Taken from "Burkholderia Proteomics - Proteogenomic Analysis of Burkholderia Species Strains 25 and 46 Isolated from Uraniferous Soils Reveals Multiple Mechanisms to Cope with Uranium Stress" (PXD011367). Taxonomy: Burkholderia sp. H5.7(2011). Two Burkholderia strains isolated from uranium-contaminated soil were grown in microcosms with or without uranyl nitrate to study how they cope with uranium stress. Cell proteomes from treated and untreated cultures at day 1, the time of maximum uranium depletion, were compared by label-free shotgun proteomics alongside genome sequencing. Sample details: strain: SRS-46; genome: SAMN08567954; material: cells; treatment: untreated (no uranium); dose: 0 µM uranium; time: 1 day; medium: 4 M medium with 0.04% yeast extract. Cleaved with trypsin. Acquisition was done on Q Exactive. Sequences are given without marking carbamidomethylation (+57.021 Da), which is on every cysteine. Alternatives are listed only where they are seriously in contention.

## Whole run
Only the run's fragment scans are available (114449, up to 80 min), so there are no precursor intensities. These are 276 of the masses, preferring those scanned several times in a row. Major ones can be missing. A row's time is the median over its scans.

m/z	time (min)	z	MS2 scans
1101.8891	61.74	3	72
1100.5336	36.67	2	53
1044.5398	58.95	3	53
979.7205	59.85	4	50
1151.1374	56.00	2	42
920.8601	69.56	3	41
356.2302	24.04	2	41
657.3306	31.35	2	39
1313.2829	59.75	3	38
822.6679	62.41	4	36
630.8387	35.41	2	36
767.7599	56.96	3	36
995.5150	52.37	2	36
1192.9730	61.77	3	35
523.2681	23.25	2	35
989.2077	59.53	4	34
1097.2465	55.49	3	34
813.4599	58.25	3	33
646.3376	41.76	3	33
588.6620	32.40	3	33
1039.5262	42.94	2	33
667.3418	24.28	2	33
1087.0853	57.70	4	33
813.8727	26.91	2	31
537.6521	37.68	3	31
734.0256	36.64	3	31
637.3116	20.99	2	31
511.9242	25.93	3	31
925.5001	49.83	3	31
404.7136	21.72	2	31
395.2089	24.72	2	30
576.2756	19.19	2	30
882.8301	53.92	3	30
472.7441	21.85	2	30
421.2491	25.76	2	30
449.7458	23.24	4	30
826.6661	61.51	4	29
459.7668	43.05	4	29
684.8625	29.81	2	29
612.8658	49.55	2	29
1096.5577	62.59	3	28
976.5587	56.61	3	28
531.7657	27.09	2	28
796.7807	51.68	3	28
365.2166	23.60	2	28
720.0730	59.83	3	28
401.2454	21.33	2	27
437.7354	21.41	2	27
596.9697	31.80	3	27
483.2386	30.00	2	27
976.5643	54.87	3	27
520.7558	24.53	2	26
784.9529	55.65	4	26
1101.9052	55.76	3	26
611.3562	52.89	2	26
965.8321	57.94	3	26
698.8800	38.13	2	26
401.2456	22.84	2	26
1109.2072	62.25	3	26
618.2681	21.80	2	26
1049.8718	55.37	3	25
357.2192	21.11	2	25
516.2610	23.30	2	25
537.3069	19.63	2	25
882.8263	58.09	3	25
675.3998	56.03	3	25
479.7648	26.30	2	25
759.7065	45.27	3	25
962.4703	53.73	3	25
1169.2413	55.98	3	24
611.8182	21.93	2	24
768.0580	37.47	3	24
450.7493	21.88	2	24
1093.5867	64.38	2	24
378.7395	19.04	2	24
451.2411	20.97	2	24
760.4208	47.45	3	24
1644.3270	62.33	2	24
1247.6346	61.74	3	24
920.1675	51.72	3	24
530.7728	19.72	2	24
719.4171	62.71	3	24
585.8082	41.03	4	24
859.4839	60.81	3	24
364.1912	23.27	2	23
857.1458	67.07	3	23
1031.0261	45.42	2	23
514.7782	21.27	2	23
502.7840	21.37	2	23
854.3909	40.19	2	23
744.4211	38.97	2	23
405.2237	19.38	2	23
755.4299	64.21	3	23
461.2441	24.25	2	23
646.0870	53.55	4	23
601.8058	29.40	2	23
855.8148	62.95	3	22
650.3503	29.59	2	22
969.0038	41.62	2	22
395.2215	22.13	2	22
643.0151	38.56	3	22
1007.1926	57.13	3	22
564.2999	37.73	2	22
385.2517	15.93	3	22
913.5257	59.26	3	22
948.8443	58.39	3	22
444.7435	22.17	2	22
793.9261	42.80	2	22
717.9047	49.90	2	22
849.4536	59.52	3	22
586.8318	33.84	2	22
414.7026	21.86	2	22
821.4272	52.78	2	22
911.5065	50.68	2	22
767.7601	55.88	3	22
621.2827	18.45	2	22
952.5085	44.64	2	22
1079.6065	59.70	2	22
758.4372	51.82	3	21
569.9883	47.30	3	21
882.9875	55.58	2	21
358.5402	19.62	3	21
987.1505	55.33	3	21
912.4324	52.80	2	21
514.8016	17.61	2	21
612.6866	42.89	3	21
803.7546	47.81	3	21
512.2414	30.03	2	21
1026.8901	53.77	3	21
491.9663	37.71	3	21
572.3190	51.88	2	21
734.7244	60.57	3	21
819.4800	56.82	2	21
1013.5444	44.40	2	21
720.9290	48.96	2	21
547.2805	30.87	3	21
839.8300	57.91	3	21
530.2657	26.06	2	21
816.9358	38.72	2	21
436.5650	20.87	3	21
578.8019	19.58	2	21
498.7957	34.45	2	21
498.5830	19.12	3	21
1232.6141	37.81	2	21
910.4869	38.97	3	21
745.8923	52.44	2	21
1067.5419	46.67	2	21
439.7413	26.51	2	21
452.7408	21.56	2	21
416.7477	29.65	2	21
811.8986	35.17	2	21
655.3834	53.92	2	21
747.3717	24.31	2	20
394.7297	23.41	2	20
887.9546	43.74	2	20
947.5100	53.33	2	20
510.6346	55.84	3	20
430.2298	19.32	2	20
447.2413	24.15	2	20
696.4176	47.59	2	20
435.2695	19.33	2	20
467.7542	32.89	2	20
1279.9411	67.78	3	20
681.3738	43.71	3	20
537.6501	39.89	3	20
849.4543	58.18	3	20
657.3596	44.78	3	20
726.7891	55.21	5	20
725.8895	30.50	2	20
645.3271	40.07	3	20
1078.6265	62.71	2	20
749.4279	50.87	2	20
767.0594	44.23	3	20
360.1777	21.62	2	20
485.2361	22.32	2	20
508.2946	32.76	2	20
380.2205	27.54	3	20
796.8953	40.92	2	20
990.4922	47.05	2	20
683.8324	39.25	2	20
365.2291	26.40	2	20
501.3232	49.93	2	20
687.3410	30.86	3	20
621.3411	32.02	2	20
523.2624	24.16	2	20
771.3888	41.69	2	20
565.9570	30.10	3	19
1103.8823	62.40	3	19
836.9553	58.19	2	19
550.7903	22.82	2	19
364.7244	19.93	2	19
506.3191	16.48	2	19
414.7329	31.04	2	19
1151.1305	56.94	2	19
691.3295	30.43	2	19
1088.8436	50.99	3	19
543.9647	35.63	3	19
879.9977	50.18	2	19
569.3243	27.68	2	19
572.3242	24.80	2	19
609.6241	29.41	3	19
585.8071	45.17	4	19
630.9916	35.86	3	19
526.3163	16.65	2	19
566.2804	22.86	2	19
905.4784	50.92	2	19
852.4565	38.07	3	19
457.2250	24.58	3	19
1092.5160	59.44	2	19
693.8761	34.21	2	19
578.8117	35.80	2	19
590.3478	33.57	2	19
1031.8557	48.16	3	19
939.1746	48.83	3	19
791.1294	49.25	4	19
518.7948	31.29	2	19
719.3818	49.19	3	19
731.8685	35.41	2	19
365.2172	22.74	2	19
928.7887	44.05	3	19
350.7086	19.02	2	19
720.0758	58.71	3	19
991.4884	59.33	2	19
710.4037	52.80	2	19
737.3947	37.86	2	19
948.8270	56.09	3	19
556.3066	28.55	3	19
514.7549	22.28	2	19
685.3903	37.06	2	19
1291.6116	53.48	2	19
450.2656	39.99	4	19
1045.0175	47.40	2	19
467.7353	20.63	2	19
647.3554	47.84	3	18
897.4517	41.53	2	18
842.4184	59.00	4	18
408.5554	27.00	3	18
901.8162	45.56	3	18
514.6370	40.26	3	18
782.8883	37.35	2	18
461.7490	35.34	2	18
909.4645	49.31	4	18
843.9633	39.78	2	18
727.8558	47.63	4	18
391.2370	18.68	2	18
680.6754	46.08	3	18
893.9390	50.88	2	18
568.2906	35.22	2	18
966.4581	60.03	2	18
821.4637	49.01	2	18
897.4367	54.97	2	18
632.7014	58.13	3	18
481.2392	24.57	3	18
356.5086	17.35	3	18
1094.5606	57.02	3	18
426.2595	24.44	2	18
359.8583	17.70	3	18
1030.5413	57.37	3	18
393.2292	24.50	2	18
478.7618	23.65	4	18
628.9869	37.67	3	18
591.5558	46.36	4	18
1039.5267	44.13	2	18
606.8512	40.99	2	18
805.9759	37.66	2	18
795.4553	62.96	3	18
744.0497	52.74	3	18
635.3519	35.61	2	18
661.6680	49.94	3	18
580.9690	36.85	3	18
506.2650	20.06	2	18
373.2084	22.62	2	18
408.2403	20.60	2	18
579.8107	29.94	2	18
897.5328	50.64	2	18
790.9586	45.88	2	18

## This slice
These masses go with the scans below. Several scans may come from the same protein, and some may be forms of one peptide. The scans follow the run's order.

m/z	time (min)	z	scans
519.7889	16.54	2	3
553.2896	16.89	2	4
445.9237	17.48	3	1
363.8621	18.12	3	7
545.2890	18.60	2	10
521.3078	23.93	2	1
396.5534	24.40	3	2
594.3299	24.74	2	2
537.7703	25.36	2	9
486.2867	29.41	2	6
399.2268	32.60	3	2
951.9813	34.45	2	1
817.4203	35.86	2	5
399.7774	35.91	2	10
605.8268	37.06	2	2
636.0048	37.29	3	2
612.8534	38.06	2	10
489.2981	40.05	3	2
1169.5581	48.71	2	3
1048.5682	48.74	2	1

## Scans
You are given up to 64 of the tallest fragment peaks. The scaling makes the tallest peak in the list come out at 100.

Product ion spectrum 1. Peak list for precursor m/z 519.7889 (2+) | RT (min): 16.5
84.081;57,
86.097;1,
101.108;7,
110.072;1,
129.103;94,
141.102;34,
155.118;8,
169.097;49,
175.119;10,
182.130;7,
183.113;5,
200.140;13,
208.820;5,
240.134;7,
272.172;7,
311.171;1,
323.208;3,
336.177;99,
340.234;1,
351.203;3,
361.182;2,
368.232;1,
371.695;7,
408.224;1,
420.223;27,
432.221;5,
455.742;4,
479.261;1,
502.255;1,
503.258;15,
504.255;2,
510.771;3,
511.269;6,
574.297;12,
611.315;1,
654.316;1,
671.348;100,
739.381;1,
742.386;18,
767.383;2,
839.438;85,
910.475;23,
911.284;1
Annotated peaks: 175.119 y1; 361.182 y3; 432.221 y4; 503.258 y5; 574.297 y6; 671.348 y7; 336.177 y7 2+; 742.386 y8; 371.695 y8 2+; 839.438 y9; 420.223 y9 2+; 910.475 y10; 455.742 y10 2+; 200.140 b2; 368.232 b4; 654.316 y7-NH3; 182.130 b2-H2O; 183.113 b2-NH3; 351.203 b4-NH3; 101.108 a1; 340.234 a4; 141.102 int(AP-CO); 169.097 int(AP); 240.134 int(APA); 311.171 int(APAA); 408.224 int(PAPAA); 479.261 int(PAPAAA); 84.081 K-NH3 immonium
Proposed peptide: KAPAPAAAGER
Probability correct: 0.99
Close rivals: none found
Protein: Dual-specificity RNA pseudouridine synthase RluF (BW685_09140, A0A1R1JEQ9, Burkholderia ubonensis)

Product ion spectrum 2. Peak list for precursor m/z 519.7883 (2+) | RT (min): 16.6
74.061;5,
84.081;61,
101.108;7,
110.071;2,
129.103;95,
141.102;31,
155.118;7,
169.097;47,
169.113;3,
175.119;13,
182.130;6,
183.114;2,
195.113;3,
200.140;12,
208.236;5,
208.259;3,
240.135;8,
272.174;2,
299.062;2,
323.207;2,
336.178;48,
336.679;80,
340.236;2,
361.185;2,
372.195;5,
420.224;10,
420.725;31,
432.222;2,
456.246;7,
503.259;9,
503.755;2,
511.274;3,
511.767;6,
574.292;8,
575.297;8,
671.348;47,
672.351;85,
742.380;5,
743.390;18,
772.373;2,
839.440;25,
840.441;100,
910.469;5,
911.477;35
The same precursor as scan 1 and at about the same time. Shared peaks include scan 1's y5, y6, y7, y7 2+, y8, y9, y9 2+ and y10.
Annotated peaks: 175.119 y1; 361.185 y3; 432.222 y4; 503.259 y5; 574.292 y6; 671.348 y7; 336.178 y7 2+; 742.380 y8; 839.440 y9; 420.224 y9 2+; 910.469 y10; 200.140 b2; 182.130 b2-H2O; 183.114 b2-NH3; 101.108 a1; 511.274 precursor-NH3 2+; 240.135 int(APA); 84.081 K-NH3 immonium
Proposed peptide: KAPAPAAAGER
Probability correct: 0.99
Close rivals: none found
Protein: Dual-specificity RNA pseudouridine synthase RluF (BW685_09140, A0A1R1JEQ9, Burkholderia ubonensis)

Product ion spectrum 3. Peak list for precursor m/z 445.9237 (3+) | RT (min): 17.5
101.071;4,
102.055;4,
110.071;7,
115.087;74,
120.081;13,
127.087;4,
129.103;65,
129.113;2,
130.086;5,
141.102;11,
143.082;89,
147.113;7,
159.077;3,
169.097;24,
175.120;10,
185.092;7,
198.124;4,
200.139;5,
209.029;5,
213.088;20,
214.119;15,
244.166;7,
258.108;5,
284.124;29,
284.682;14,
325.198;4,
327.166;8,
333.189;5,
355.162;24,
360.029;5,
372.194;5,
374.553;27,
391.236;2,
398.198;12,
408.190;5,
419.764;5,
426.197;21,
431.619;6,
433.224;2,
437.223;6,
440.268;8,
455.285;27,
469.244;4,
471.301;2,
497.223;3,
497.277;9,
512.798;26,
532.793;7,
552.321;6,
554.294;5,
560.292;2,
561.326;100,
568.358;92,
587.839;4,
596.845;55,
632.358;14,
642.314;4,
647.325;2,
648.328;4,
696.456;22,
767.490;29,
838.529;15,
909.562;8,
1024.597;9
Annotated peaks: 147.113 y1; 244.166 y2; 471.301 y4; 568.358 y5; 284.682 y5 2+; 696.456 y6; 767.490 y7; 838.529 y8; 419.764 y8 2+; 909.562 y9; 455.285 y9 2+; 1024.597 y10; 512.798 y10 2+; 561.326 y11 2+; 374.553 y11 3+; 596.845 y12 2+; 632.358 y13 2+; 143.082 b2; 214.119 b3; 426.197 b5; 129.103 y1-H2O; 130.086 y1-NH3; 552.321 y11-H2O 2+; 587.839 y12-H2O 2+; 408.190 b5-H2O; 115.087 a2; 141.102 int(AP-CO); 169.097 int(AP); 185.092 int(PD-CO); 200.139 int(AK); 213.088 int(PD); 258.108 int(DAA); 284.124 int(APD); 325.198 int(PAR); 355.162 int(AAPD); 554.294 int(PDAAAK); 129.113 R immonium
Proposed peptide: AAAPDAAAKPARPK as its M+1 isotope
Probability correct: 0.99
Close rivals: none found
Protein: Dual-specificity RNA pseudouridine synthase RluF (BW685_09140, A0A1R1JEQ9, Burkholderia ubonensis)

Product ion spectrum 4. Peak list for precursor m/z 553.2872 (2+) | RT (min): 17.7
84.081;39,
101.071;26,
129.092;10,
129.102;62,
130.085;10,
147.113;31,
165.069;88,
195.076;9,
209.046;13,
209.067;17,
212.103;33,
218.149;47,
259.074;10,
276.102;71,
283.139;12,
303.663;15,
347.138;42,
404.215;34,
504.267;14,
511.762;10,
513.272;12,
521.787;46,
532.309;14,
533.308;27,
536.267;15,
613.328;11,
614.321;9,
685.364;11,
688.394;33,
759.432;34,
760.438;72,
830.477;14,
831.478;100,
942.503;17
Annotated peaks: 688.394 y6; 759.432 y7; 830.477 y8; 276.102 b2; 347.138 b3; 212.103 b2-CH4SO; 259.074 b2-NH3; 283.139 b3-CH4SO; 101.071 a1
Proposed peptide: QM[Oxidation]AALEALSR
Probability correct: 0.90
Close rivals: none found
Protein: Integrase (C5615_37955, A0A2S8HXF5, Burkholderia cepacia)

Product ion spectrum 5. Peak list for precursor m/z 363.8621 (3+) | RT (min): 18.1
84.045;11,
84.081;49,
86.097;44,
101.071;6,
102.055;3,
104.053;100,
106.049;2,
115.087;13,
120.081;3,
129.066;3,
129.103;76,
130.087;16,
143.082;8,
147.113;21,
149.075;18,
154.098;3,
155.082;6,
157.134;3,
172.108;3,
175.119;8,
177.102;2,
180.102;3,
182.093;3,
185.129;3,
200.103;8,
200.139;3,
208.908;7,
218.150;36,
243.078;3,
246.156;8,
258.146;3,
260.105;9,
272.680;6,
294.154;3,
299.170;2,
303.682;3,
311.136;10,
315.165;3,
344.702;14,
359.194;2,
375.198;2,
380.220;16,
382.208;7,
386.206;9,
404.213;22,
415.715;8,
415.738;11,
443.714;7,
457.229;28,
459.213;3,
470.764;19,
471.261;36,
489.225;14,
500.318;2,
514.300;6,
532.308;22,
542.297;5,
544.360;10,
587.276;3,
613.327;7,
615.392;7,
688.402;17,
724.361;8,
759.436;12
Relative to scan 4, this peptide measures about 16.00 Da lighter. Shared peaks include scan 4's y6 and y7. Shifted by that mass: that scan's b2 to 260.105.
Annotated peaks: 175.119 y1; 688.402 y6; 344.702 y6 2+; 759.436 y7; 380.220 y7 2+; 415.738 y8 2+; 260.105 b2; 243.078 b2-NH3; 101.071 a1; 84.045 E-H2O immonium; 86.097 L/I immonium; 102.055 E immonium; 104.053 M immonium
Proposed peptide: QMAALEALSR
Probability correct: 0.80
Close rivals: none found
Protein: Integrase (C5615_37955, A0A2S8HXF5, Burkholderia cepacia), if the peptide is right

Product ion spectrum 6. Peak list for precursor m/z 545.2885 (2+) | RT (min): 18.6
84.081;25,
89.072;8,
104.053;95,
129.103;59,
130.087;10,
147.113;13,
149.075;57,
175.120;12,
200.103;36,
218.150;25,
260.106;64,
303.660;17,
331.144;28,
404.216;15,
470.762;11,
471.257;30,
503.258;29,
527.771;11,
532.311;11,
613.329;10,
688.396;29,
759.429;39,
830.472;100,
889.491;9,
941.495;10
Compared with scan 4, this peptide measures about 16.00 Da lighter. Shared peaks include that scan's y6, y7 and y8. Moved by the same mass: scan 4's b2 to 260.106, b3 to 331.144.
Annotated peaks: 175.120 y1; 688.396 y6; 759.429 y7; 830.472 y8; 260.106 b2; 331.144 b3; 104.053 M immonium
Proposed peptide: QMAALEALSR
Probability correct: 0.90
Close rivals: none found
Protein: Integrase (C5615_37955, A0A2S8HXF5, Burkholderia cepacia)

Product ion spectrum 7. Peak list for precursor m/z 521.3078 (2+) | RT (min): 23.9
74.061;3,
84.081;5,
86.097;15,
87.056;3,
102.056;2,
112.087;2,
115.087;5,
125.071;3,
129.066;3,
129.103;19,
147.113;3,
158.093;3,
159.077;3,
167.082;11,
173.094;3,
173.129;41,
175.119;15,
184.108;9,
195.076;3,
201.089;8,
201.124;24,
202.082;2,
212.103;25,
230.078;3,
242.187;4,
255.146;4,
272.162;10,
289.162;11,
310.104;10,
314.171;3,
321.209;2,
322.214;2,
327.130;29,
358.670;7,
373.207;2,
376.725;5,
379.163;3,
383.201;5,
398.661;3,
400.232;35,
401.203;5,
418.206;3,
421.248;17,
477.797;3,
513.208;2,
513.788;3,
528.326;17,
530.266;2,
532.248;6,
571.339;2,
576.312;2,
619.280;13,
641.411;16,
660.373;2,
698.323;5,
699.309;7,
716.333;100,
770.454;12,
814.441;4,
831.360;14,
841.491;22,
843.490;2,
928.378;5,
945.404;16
Annotated peaks: 175.119 y1; 400.232 y4; 528.326 y5; 641.411 y6; 321.209 y6 2+; 770.454 y7; 841.491 y8; 421.248 y8 2+; 477.797 y9 2+; 201.124 b2; 272.162 b3; 401.203 b4; 158.093 y1-NH3; 383.201 y4-NH3; 376.725 y7-H2O 2+; 173.129 a2; 373.207 a4; 314.171 int(LAE); 84.081 K-NH3 immonium; 86.097 L/I immonium; 102.056 E immonium; 112.087 R-NH3 immonium
Proposed peptide: SLAELKPGAR
Probability correct: 0.99
Close rivals: none found
Protein: Lipo, YaeC family protein (DM43_2881, A0AA88Z629, Burkholderia cepacia)

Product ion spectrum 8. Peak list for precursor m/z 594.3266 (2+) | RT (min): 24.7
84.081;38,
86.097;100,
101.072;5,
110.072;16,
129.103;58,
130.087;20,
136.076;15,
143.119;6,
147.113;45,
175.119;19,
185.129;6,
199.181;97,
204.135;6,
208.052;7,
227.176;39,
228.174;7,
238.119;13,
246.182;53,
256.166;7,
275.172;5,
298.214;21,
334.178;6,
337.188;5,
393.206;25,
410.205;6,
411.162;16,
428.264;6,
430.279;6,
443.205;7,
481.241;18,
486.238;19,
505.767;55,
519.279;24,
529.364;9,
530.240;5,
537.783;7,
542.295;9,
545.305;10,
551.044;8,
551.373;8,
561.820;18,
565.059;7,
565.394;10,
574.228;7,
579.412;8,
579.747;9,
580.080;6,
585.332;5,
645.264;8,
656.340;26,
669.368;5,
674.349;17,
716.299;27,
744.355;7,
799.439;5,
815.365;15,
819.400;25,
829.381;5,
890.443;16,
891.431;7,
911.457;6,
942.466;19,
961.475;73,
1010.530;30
Annotated peaks: 147.113 y1; 246.182 y2; 519.279 y5; 656.340 y6; 819.400 y7; 410.205 y7 2+; 890.443 y8; 961.475 y9; 481.241 y9 2+; 537.783 y10 2+; 227.176 b2; 298.214 b3; 669.368 b6; 942.466 b9; 129.103 y1-H2O; 130.087 y1-NH3; 199.181 a2; 185.129 int(IA); 256.166 int(IAA); 411.162 int(HSAD); 443.205 int(AAYH); 84.081 K-NH3 immonium; 86.097 L/I immonium; 110.072 H immonium; 136.076 Y immonium
Proposed peptide: LIAAYHSADVK
Probability correct: 0.99
Close rivals: none found
Protein: Lipo, YaeC family protein (DM43_2881, A0AA88Z629, Burkholderia cepacia)

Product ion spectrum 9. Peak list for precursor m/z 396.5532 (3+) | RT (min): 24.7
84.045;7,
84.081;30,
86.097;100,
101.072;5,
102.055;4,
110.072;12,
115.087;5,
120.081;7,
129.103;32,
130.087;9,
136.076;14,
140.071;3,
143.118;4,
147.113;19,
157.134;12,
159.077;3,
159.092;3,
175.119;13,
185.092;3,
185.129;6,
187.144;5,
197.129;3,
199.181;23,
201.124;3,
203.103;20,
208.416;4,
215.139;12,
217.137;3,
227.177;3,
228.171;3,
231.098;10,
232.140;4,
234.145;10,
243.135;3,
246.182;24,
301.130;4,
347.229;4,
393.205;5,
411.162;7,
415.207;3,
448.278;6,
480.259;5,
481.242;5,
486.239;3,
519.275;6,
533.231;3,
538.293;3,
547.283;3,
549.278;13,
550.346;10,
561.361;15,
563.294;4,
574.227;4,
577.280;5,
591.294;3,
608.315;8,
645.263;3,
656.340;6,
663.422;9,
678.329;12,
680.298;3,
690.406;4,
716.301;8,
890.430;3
The same neutral mass as scan 8, in a different charge state and at about the same time. Shared peaks include that scan's b2, y1, y2, y5, y6, y8 and y9 2+.
Annotated peaks: 147.113 y1; 246.182 y2; 519.275 y5; 656.340 y6; 890.430 y8; 481.242 y9 2+; 227.177 b2; 129.103 y1-H2O; 130.087 y1-NH3; 228.171 y2-H2O; 199.181 a2; 411.162 int(HSAD); 84.081 K-NH3 immonium; 86.097 L/I immonium; 110.072 H immonium; 136.076 Y immonium
Proposed peptide: LIAAYHSADVK
Probability correct: 0.99
Close rivals: none found
Protein: Lipo, YaeC family protein (DM43_2881, A0AA88Z629, Burkholderia cepacia)

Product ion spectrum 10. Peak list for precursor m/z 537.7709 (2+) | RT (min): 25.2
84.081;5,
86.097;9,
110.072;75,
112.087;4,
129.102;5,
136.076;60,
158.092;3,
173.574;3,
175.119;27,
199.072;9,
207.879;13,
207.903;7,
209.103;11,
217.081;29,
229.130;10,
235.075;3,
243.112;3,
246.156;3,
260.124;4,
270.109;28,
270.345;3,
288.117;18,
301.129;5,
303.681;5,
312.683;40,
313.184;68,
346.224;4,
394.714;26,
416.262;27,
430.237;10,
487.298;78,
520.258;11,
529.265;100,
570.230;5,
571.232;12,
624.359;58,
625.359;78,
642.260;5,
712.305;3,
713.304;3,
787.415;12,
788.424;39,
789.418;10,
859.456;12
Annotated peaks: none
Proposed peptide: not identified

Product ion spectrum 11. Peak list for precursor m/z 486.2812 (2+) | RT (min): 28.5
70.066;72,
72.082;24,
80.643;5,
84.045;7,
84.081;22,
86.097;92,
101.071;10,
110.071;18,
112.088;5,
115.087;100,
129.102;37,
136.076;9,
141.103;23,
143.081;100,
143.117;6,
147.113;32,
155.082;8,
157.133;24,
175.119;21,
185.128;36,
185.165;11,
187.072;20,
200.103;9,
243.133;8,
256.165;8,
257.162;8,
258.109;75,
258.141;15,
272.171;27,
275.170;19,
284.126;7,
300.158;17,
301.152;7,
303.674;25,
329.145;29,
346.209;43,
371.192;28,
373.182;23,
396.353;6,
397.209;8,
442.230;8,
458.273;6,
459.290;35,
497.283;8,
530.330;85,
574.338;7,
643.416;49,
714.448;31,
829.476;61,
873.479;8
Annotated peaks: 175.119 y1; 530.330 y4; 643.416 y5; 714.448 y6; 829.476 y7; 143.081 b2; 258.109 b3; 329.145 b4; 442.230 b5; 115.087 a2; 301.152 a4; 157.133 int(AI-CO); 185.128 int(AI); 187.072 int(AD); 243.133 int(IE); 300.158 int(DAI); 371.192 int(ADAI); 84.045 E-H2O immonium; 86.097 L/I immonium; 112.088 R-NH3 immonium
Proposed peptide: AADAIELLR
Probability correct: 0.99
Close rivals: none found
Protein: Methionyl-tRNA formyltransferase (fmt, A0AB74DDP1, Burkholderia ubonensis)

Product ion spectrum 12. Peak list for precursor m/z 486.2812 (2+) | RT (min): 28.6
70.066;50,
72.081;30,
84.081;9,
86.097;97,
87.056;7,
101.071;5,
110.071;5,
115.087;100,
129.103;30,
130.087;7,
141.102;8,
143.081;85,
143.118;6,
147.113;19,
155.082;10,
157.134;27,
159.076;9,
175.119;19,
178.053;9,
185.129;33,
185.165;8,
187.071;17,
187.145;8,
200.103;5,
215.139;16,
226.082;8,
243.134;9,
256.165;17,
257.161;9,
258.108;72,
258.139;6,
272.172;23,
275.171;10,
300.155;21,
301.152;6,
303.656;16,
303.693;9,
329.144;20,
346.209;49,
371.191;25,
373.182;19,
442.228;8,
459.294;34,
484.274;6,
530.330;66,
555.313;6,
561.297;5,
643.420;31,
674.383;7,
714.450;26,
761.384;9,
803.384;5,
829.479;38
The same precursor as scan 11 and at about the same time. Shared peaks include scan 11's b3, b4, b5, y1, y4, y5, y6 and y7.
Annotated peaks: 175.119 y1; 530.330 y4; 643.420 y5; 714.450 y6; 829.479 y7; 143.081 b2; 258.108 b3; 329.144 b4; 442.228 b5; 115.087 a2; 301.152 a4; 157.134 int(AI-CO); 159.076 int(AD-CO); 185.129 int(AI); 187.071 int(AD); 215.139 int(IE-CO); 243.134 int(IE); 300.155 int(DAI); 371.191 int(ADAI); 86.097 L/I immonium
Proposed peptide: AADAIELLR
Probability correct: 0.95
Close rivals: none found
Protein: Methionyl-tRNA formyltransferase (fmt, A0AB74DDP1, Burkholderia ubonensis)

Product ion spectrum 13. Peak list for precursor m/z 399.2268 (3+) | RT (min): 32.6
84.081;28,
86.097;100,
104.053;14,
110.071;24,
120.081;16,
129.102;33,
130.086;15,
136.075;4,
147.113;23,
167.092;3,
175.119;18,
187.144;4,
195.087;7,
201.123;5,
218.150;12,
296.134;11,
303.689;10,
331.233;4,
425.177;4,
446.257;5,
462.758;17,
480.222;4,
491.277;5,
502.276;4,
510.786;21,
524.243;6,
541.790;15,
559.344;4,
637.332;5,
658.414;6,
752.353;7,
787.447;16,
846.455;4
Annotated peaks: none
Proposed peptide: unidentified

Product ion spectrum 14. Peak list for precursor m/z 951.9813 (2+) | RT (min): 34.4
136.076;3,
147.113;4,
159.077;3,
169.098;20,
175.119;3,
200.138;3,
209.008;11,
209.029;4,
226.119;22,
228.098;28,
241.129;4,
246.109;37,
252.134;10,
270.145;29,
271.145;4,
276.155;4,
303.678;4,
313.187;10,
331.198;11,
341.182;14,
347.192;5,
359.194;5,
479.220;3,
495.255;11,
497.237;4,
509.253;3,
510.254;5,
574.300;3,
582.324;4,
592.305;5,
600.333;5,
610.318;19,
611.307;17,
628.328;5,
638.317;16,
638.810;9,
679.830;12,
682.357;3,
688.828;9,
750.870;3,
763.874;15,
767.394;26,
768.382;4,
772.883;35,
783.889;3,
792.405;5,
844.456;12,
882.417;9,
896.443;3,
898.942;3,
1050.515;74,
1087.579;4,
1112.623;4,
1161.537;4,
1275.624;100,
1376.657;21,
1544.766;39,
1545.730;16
Annotated peaks: 147.113 y1; 276.155 y2; 347.192 y3; 510.254 y4; 611.307 y5; 767.394 y7; 882.417 y8; 1050.515 y10; 1275.624 y12; 638.317 y12 2+; 1376.657 y13; 688.828 y13 2+; 1544.766 y15; 772.883 y15 2+; 159.077 b2; 246.109 b3; 359.194 b4; 628.328 b7; 1161.537 y11-NH3; 679.830 y13-H2O 2+; 763.874 y15-H2O 2+; 228.098 b3-H2O; 341.182 b4-H2O; 610.318 b7-H2O; 331.198 a4; 600.333 a7; 169.098 int(PA); 226.119 int(PQ); 252.134 int(PAT-H2O); 270.145 int(PAT); 495.255 int(PATPQ); 592.305 int(PATPQP); 136.076 Y immonium
Proposed peptide: TGSLPATPQPADGVTYAEK
Probability correct: 0.99
Close rivals: none found
Protein: Methionyl-tRNA formyltransferase (fmt, A0AB74DDP1, Burkholderia ubonensis)

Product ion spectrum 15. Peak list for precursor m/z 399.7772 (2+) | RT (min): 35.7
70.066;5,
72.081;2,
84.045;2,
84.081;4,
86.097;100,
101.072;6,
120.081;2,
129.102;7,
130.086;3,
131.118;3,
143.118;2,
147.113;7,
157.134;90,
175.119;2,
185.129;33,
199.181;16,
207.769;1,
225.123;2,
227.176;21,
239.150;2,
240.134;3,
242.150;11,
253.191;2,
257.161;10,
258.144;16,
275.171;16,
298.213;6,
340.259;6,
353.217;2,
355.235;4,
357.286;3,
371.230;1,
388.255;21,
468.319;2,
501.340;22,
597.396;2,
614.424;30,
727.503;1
Annotated peaks: 147.113 y1; 275.171 y2; 388.255 y3; 501.340 y4; 614.424 y5; 727.503 y6; 185.129 b2; 298.213 b3; 129.102 y1-H2O; 130.086 y1-NH3; 257.161 y2-H2O; 258.144 y2-NH3; 371.230 y3-NH3; 597.396 y5-NH3; 157.134 a2; 199.181 int(LL-CO); 227.176 int(LL); 242.150 int(LQ); 340.259 int(LLL); 355.235 int(LLQ); 468.319 int(LLLQ); 84.045 Q-NH3 immonium; 84.081 K-NH3 immonium; 86.097 L/I immonium; 101.072 Q immonium
Proposed peptide: ALLLLQK
Probability correct: 0.95
Close rivals: none found
Protein: Lipo, YaeC family protein (DM43_2881, A0AA88Z629, Burkholderia cepacia)

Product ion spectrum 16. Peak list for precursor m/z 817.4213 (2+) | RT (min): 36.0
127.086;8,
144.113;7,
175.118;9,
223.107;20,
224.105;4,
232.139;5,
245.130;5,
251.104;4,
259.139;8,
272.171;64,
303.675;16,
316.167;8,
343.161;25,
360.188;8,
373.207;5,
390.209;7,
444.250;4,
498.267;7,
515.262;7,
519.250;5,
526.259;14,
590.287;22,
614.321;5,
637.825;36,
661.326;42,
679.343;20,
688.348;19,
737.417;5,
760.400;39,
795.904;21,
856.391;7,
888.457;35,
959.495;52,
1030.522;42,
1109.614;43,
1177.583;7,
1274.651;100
Annotated peaks: none
Proposed peptide: unidentified

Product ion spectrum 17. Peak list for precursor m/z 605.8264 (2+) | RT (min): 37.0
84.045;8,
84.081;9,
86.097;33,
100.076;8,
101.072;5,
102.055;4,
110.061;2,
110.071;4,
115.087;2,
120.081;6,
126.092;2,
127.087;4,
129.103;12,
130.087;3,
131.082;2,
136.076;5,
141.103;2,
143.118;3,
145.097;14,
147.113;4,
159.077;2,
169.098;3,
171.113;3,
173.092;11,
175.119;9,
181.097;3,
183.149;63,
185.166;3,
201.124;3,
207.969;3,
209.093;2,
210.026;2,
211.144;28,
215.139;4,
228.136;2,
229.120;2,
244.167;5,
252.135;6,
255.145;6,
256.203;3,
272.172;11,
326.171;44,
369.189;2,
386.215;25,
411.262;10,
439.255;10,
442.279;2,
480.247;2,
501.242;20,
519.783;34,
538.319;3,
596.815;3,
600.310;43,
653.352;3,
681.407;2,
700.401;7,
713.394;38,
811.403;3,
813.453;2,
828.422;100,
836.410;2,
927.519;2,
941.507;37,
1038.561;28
Annotated peaks: 175.119 y1; 272.172 y2; 386.215 y3; 501.242 y4; 600.310 y5; 713.394 y6; 828.422 y7; 941.507 y8; 1038.561 y9; 519.783 y9 2+; 173.092 b2; 255.145 y2-NH3; 369.189 y3-NH3; 811.403 y7-NH3; 252.135 b3-H2O; 480.247 b5-H2O; 145.097 a2; 596.815 precursor-H2O 2+; 183.149 int(PL-CO); 201.124 int(LD-CO); 211.144 int(PL); 229.120 int(LD); 326.171 int(PLD); 439.255 int(PLDI); 653.352 int(PLDIVD); 86.097 L/I immonium
Proposed peptide: ATPLDIVDNPR
Probability correct: 0.99
Close rivals: none found
Protein: Lipo, YaeC family protein (DM43_2881, A0AA88Z629, Burkholderia cepacia)

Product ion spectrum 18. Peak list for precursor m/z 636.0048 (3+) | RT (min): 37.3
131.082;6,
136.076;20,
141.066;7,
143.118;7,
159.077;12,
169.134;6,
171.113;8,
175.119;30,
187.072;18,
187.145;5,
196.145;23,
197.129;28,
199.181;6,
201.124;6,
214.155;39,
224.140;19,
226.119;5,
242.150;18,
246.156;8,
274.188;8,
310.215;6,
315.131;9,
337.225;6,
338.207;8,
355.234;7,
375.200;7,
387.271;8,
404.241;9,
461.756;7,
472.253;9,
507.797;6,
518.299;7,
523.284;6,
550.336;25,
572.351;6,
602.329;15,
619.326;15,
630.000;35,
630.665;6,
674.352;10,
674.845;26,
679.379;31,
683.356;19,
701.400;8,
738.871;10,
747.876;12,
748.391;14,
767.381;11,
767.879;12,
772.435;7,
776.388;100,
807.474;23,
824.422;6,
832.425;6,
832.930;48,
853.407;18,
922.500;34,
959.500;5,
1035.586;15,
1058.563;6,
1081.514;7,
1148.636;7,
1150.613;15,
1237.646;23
Annotated peaks: 175.119 y1; 274.188 y2; 387.271 y3; 550.336 y4; 679.379 y5; 807.474 y6; 404.241 y6 2+; 922.500 y7; 461.756 y7 2+; 1035.586 y8; 518.299 y8 2+; 1150.613 y9; 1237.646 y10; 619.326 y10 2+; 683.356 y11 2+; 747.876 y12 2+; 776.388 y13 2+; 832.930 y14 2+; 242.150 b2; 355.234 b3; 674.352 y11-H2O 2+; 674.845 y11-NH3 2+; 738.871 y12-H2O 2+; 767.381 y13-H2O 2+; 767.879 y13-NH3 2+; 824.422 y14-NH3 2+; 224.140 b2-H2O; 337.225 b3-H2O; 338.207 b3-NH3; 523.284 b5-H2O; 853.407 b8-H2O; 1081.514 b10-H2O; 214.155 a2; 630.000 precursor-H2O 3+; 143.118 int(IG-CO); 159.077 int(GE-CO); 171.113 int(IG); 187.072 int(GE); 315.131 int(GEQ); 136.076 Y immonium
Proposed peptide: QLIGEQSDIDKEYLVR
Probability correct: 0.99
Close rivals: none found
Protein: Dual-specificity RNA pseudouridine synthase RluF (BW685_09140, A0A1R1JEQ9, Burkholderia ubonensis)

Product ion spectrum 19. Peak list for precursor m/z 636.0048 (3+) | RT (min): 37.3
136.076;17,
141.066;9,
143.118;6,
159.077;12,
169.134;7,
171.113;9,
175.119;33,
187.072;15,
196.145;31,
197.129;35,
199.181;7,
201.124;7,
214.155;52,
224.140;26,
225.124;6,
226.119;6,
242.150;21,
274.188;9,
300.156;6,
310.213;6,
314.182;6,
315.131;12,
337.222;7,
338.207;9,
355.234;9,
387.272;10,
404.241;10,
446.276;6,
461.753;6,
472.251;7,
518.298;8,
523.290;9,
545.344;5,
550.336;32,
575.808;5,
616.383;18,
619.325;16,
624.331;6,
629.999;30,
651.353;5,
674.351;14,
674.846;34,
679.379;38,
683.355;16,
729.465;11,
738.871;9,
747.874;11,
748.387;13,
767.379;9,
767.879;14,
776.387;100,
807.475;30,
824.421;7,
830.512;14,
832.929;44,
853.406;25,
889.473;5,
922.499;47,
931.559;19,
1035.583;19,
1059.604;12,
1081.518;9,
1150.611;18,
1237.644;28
The same precursor as scan 18 and at about the same time. The peaks in common include scan 18's y8 2+, y9, y10, y10 2+, y11 2+, y12 2+, y13 2+ and y14 2+.
Annotated peaks: 175.119 y1; 274.188 y2; 387.272 y3; 550.336 y4; 679.379 y5; 807.475 y6; 404.241 y6 2+; 922.499 y7; 461.753 y7 2+; 1035.583 y8; 518.298 y8 2+; 1150.611 y9; 575.808 y9 2+; 1237.644 y10; 619.325 y10 2+; 683.355 y11 2+; 747.874 y12 2+; 776.387 y13 2+; 832.929 y14 2+; 889.473 y15 2+; 242.150 b2; 355.234 b3; 674.351 y11-H2O 2+; 674.846 y11-NH3 2+; 738.871 y12-H2O 2+; 767.379 y13-H2O 2+; 767.879 y13-NH3 2+; 824.421 y14-NH3 2+; 224.140 b2-H2O; 225.124 b2-NH3; 337.222 b3-H2O; 338.207 b3-NH3; 523.290 b5-H2O; 651.353 b6-H2O; 853.406 b8-H2O; 1081.518 b10-H2O; 214.155 a2; 629.999 precursor-H2O 3+; 143.118 int(IG-CO); 159.077 int(GE-CO); 171.113 int(IG); 187.072 int(GE); 300.156 int(IGE); 315.131 int(GEQ); 136.076 Y immonium
Proposed peptide: QLIGEQSDIDKEYLVR
Probability correct: 0.99
Close rivals: none found
Protein: Dual-specificity RNA pseudouridine synthase RluF (BW685_09140, A0A1R1JEQ9, Burkholderia ubonensis)
Likely also present: GGVGATTIAVSLAR, charge 2, m/z 636.87; its peaks: 446.276 y4; 545.344 y5; 729.465 y7; 830.512 y8; 931.559 y9

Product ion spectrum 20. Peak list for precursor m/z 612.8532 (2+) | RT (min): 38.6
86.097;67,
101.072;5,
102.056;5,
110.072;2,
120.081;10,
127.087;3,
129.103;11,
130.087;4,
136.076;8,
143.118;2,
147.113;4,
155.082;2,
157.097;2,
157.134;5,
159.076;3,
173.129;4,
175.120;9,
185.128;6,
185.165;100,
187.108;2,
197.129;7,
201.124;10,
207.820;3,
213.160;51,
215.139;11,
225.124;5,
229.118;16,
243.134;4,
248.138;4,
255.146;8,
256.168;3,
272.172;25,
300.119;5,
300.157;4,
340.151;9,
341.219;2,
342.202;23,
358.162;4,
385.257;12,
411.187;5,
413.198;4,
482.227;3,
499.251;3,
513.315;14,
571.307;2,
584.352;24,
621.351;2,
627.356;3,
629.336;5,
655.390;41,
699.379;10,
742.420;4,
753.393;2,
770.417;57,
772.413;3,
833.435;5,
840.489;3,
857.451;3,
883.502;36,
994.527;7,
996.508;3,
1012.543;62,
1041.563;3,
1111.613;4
Annotated peaks: 175.120 y1; 272.172 y2; 385.257 y3; 513.315 y4; 584.352 y5; 655.390 y6; 770.417 y7; 883.502 y8; 1012.543 y9; 1111.613 y10; 213.160 b2; 342.202 b3; 255.146 y2-NH3; 753.393 y7-NH3; 994.527 y9-H2O; 185.165 a2; 201.124 int(VE-CO); 215.139 int(EL-CO); 225.124 int(EL-H2O); 229.118 int(VE); 243.134 int(EL); 300.157 int(LDA); 340.151 int(ELD-H2O); 358.162 int(ELD); 86.097 L/I immonium; 101.072 Q immonium; 102.056 E immonium
Proposed peptide: IVELDAAQLPR
Probability correct: 0.35
Close rivals: IVELDAAQIPR (0.30); LVELDAAQLPR (0.30)
The I/L forms fit the peaks equally well.
Protein: Lipo, YaeC family protein (DM43_2881, A0AA88Z629, Burkholderia cepacia)

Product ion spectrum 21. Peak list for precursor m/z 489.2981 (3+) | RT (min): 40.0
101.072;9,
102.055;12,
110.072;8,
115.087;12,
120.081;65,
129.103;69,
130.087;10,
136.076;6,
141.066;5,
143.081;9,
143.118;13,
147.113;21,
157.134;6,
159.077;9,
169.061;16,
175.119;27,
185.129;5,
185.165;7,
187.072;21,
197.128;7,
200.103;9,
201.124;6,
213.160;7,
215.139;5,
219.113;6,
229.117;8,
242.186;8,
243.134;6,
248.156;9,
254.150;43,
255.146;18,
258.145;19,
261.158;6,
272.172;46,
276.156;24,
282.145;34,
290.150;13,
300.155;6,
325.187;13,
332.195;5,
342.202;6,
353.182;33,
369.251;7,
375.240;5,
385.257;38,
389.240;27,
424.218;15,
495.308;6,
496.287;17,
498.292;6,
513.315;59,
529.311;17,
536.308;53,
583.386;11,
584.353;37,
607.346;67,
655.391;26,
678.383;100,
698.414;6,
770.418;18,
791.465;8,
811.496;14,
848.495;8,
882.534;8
Annotated peaks: 175.119 y1; 272.172 y2; 385.257 y3; 513.315 y4; 584.353 y5; 655.391 y6; 770.418 y7; 242.186 b2; 583.386 b5; 811.496 b7; 882.534 b8; 255.146 y2-NH3; 495.308 y4-H2O; 496.287 y4-NH3; 300.155 int(LDA); 342.202 int(IVE); 101.072 Q immonium; 102.055 E immonium
Proposed peptide: IKIVELDAAQLPR
Probability correct: 0.30
Close rivals: LKIVELDAAQIPR (0.30); IKLVELDAAQLPR (0.30)
The I/L forms fit the peaks equally well.
Protein: Lipo, YaeC family protein (DM43_2881, A0AA88Z629, Burkholderia cepacia)

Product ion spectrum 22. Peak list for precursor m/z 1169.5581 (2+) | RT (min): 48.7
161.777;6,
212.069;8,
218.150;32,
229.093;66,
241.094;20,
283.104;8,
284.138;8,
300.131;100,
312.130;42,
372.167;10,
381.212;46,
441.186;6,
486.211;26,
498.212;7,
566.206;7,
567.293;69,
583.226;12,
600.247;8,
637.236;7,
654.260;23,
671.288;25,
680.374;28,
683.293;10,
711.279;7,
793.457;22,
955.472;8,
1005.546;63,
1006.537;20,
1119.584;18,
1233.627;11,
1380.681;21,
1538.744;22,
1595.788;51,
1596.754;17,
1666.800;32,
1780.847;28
Annotated peaks: none
Proposed peptide: no reliable match

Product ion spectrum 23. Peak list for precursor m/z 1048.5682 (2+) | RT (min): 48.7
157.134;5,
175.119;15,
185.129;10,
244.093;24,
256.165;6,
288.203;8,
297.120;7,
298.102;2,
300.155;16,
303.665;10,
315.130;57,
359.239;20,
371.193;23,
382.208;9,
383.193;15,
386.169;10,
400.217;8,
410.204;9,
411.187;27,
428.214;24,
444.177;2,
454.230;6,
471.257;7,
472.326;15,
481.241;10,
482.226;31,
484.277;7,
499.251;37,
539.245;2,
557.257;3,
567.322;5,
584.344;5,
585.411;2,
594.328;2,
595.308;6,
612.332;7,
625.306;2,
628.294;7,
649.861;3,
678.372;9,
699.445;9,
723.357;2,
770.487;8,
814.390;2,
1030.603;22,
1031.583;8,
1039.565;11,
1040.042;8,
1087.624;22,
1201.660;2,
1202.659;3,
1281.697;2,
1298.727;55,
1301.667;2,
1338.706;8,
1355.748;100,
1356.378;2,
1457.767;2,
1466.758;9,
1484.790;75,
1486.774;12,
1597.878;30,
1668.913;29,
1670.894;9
Annotated peaks: 175.119 y1; 288.203 y2; 359.239 y3; 472.326 y4; 585.411 y5; 699.445 y6; 770.487 y7; 1030.603 y9; 1087.624 y10; 1201.660 y11; 1298.727 y12; 649.861 y12 2+; 1355.748 y13; 678.372 y13 2+; 1484.790 y14; 1597.878 y15; 1668.913 y16; 244.093 b2; 315.130 b3; 428.214 b4; 499.251 b5; 612.332 b6; 1281.697 y12-NH3; 1338.706 y13-NH3; 1466.758 y14-H2O; 297.120 b3-H2O; 298.102 b3-NH3; 410.204 b4-H2O; 411.187 b4-NH3; 481.241 b5-H2O; 482.226 b5-NH3; 594.328 b6-H2O; 595.308 b6-NH3; 723.357 b7-H2O; 400.217 a4; 471.257 a5; 584.344 a6; 1039.565 precursor-H2O 2+; 1040.042 precursor-NH3 2+; 157.134 int(AI-CO); 185.129 int(AI); 256.165 int(AIA); 300.155 int(DAI); 371.193 int(DAIA); 1202.659 y11 isotope
Proposed peptide: QDAIAIEGPNGPYANILAIR
Probability correct: 0.65
Close rivals: QDAIAIEGPNGPYANIIAIR (0.30)
The I/L forms fit the peaks equally well.
Protein: Lipo, YaeC family protein (DM43_2881, A0AA88Z629, Burkholderia cepacia)

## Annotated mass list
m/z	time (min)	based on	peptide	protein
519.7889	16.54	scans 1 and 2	KAPAPAAAGER	Dual-specificity RNA pseudouridine synthase RluF (A0A1R1JEQ9)
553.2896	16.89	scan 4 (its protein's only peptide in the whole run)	QM[Oxidation]AALEALSR	Integrase (A0A2S8HXF5) (rests on one peptide)
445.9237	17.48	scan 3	AAAPDAAAKPARPK as its M+1 isotope	Dual-specificity RNA pseudouridine synthase RluF (A0A1R1JEQ9)
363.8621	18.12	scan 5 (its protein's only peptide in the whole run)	QMAALEALSR (uncertain)	Integrase (A0A2S8HXF5), if the peptide is right (rests on one peptide)
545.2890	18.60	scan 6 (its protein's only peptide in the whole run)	QMAALEALSR	Integrase (A0A2S8HXF5) (rests on one peptide)
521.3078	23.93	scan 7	SLAELKPGAR	Lipo, YaeC family protein (A0AA88Z629)
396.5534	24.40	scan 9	LIAAYHSADVK	Lipo, YaeC family protein (A0AA88Z629)
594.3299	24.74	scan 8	LIAAYHSADVK	Lipo, YaeC family protein (A0AA88Z629)
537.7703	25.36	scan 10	unknown	-
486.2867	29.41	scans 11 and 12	AADAIELLR	fmt
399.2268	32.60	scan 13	unknown	-
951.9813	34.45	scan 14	TGSLPATPQPADGVTYAEK	fmt
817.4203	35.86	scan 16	unknown	-
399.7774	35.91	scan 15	ALLLLQK	Lipo, YaeC family protein (A0AA88Z629)
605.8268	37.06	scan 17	ATPLDIVDNPR	Lipo, YaeC family protein (A0AA88Z629)
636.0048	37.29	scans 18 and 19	QLIGEQSDIDKEYLVR	Dual-specificity RNA pseudouridine synthase RluF (A0A1R1JEQ9)
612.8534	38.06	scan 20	IVELDAAQLPR (I or L uncertain)	Lipo, YaeC family protein (A0AA88Z629)
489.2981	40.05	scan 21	IKIVELDAAQLPR (I or L uncertain)	Lipo, YaeC family protein (A0AA88Z629)
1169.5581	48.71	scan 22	unknown	-
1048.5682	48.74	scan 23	QDAIAIEGPNGPYANILAIR (I or L uncertain)	Lipo, YaeC family protein (A0AA88Z629)

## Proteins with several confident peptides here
- Scans 1, 2, 3, 18 and 19: 3 peptides of Dual-specificity RNA pseudouridine synthase RluF (BW685_09140, A0A1R1JEQ9, Burkholderia ubonensis). These scans cover residues 33-57 and 511-526 of its 625 residues.
- Scans 7, 8, 9, 15, 17, 20, 21 and 23: 7 peptides of Lipo, YaeC family protein (DM43_2881, A0AA88Z629, Burkholderia cepacia). These scans cover residues 118-127, 140-146, 160-170, 172-184, 208-227 and 239-249 of its 264 residues.
- Scans 11, 12 and 14: 2 peptides of Methionyl-tRNA formyltransferase (fmt, A0AB74DDP1, Burkholderia ubonensis). These scans cover residues 79-87 and 198-216 of its 327 residues.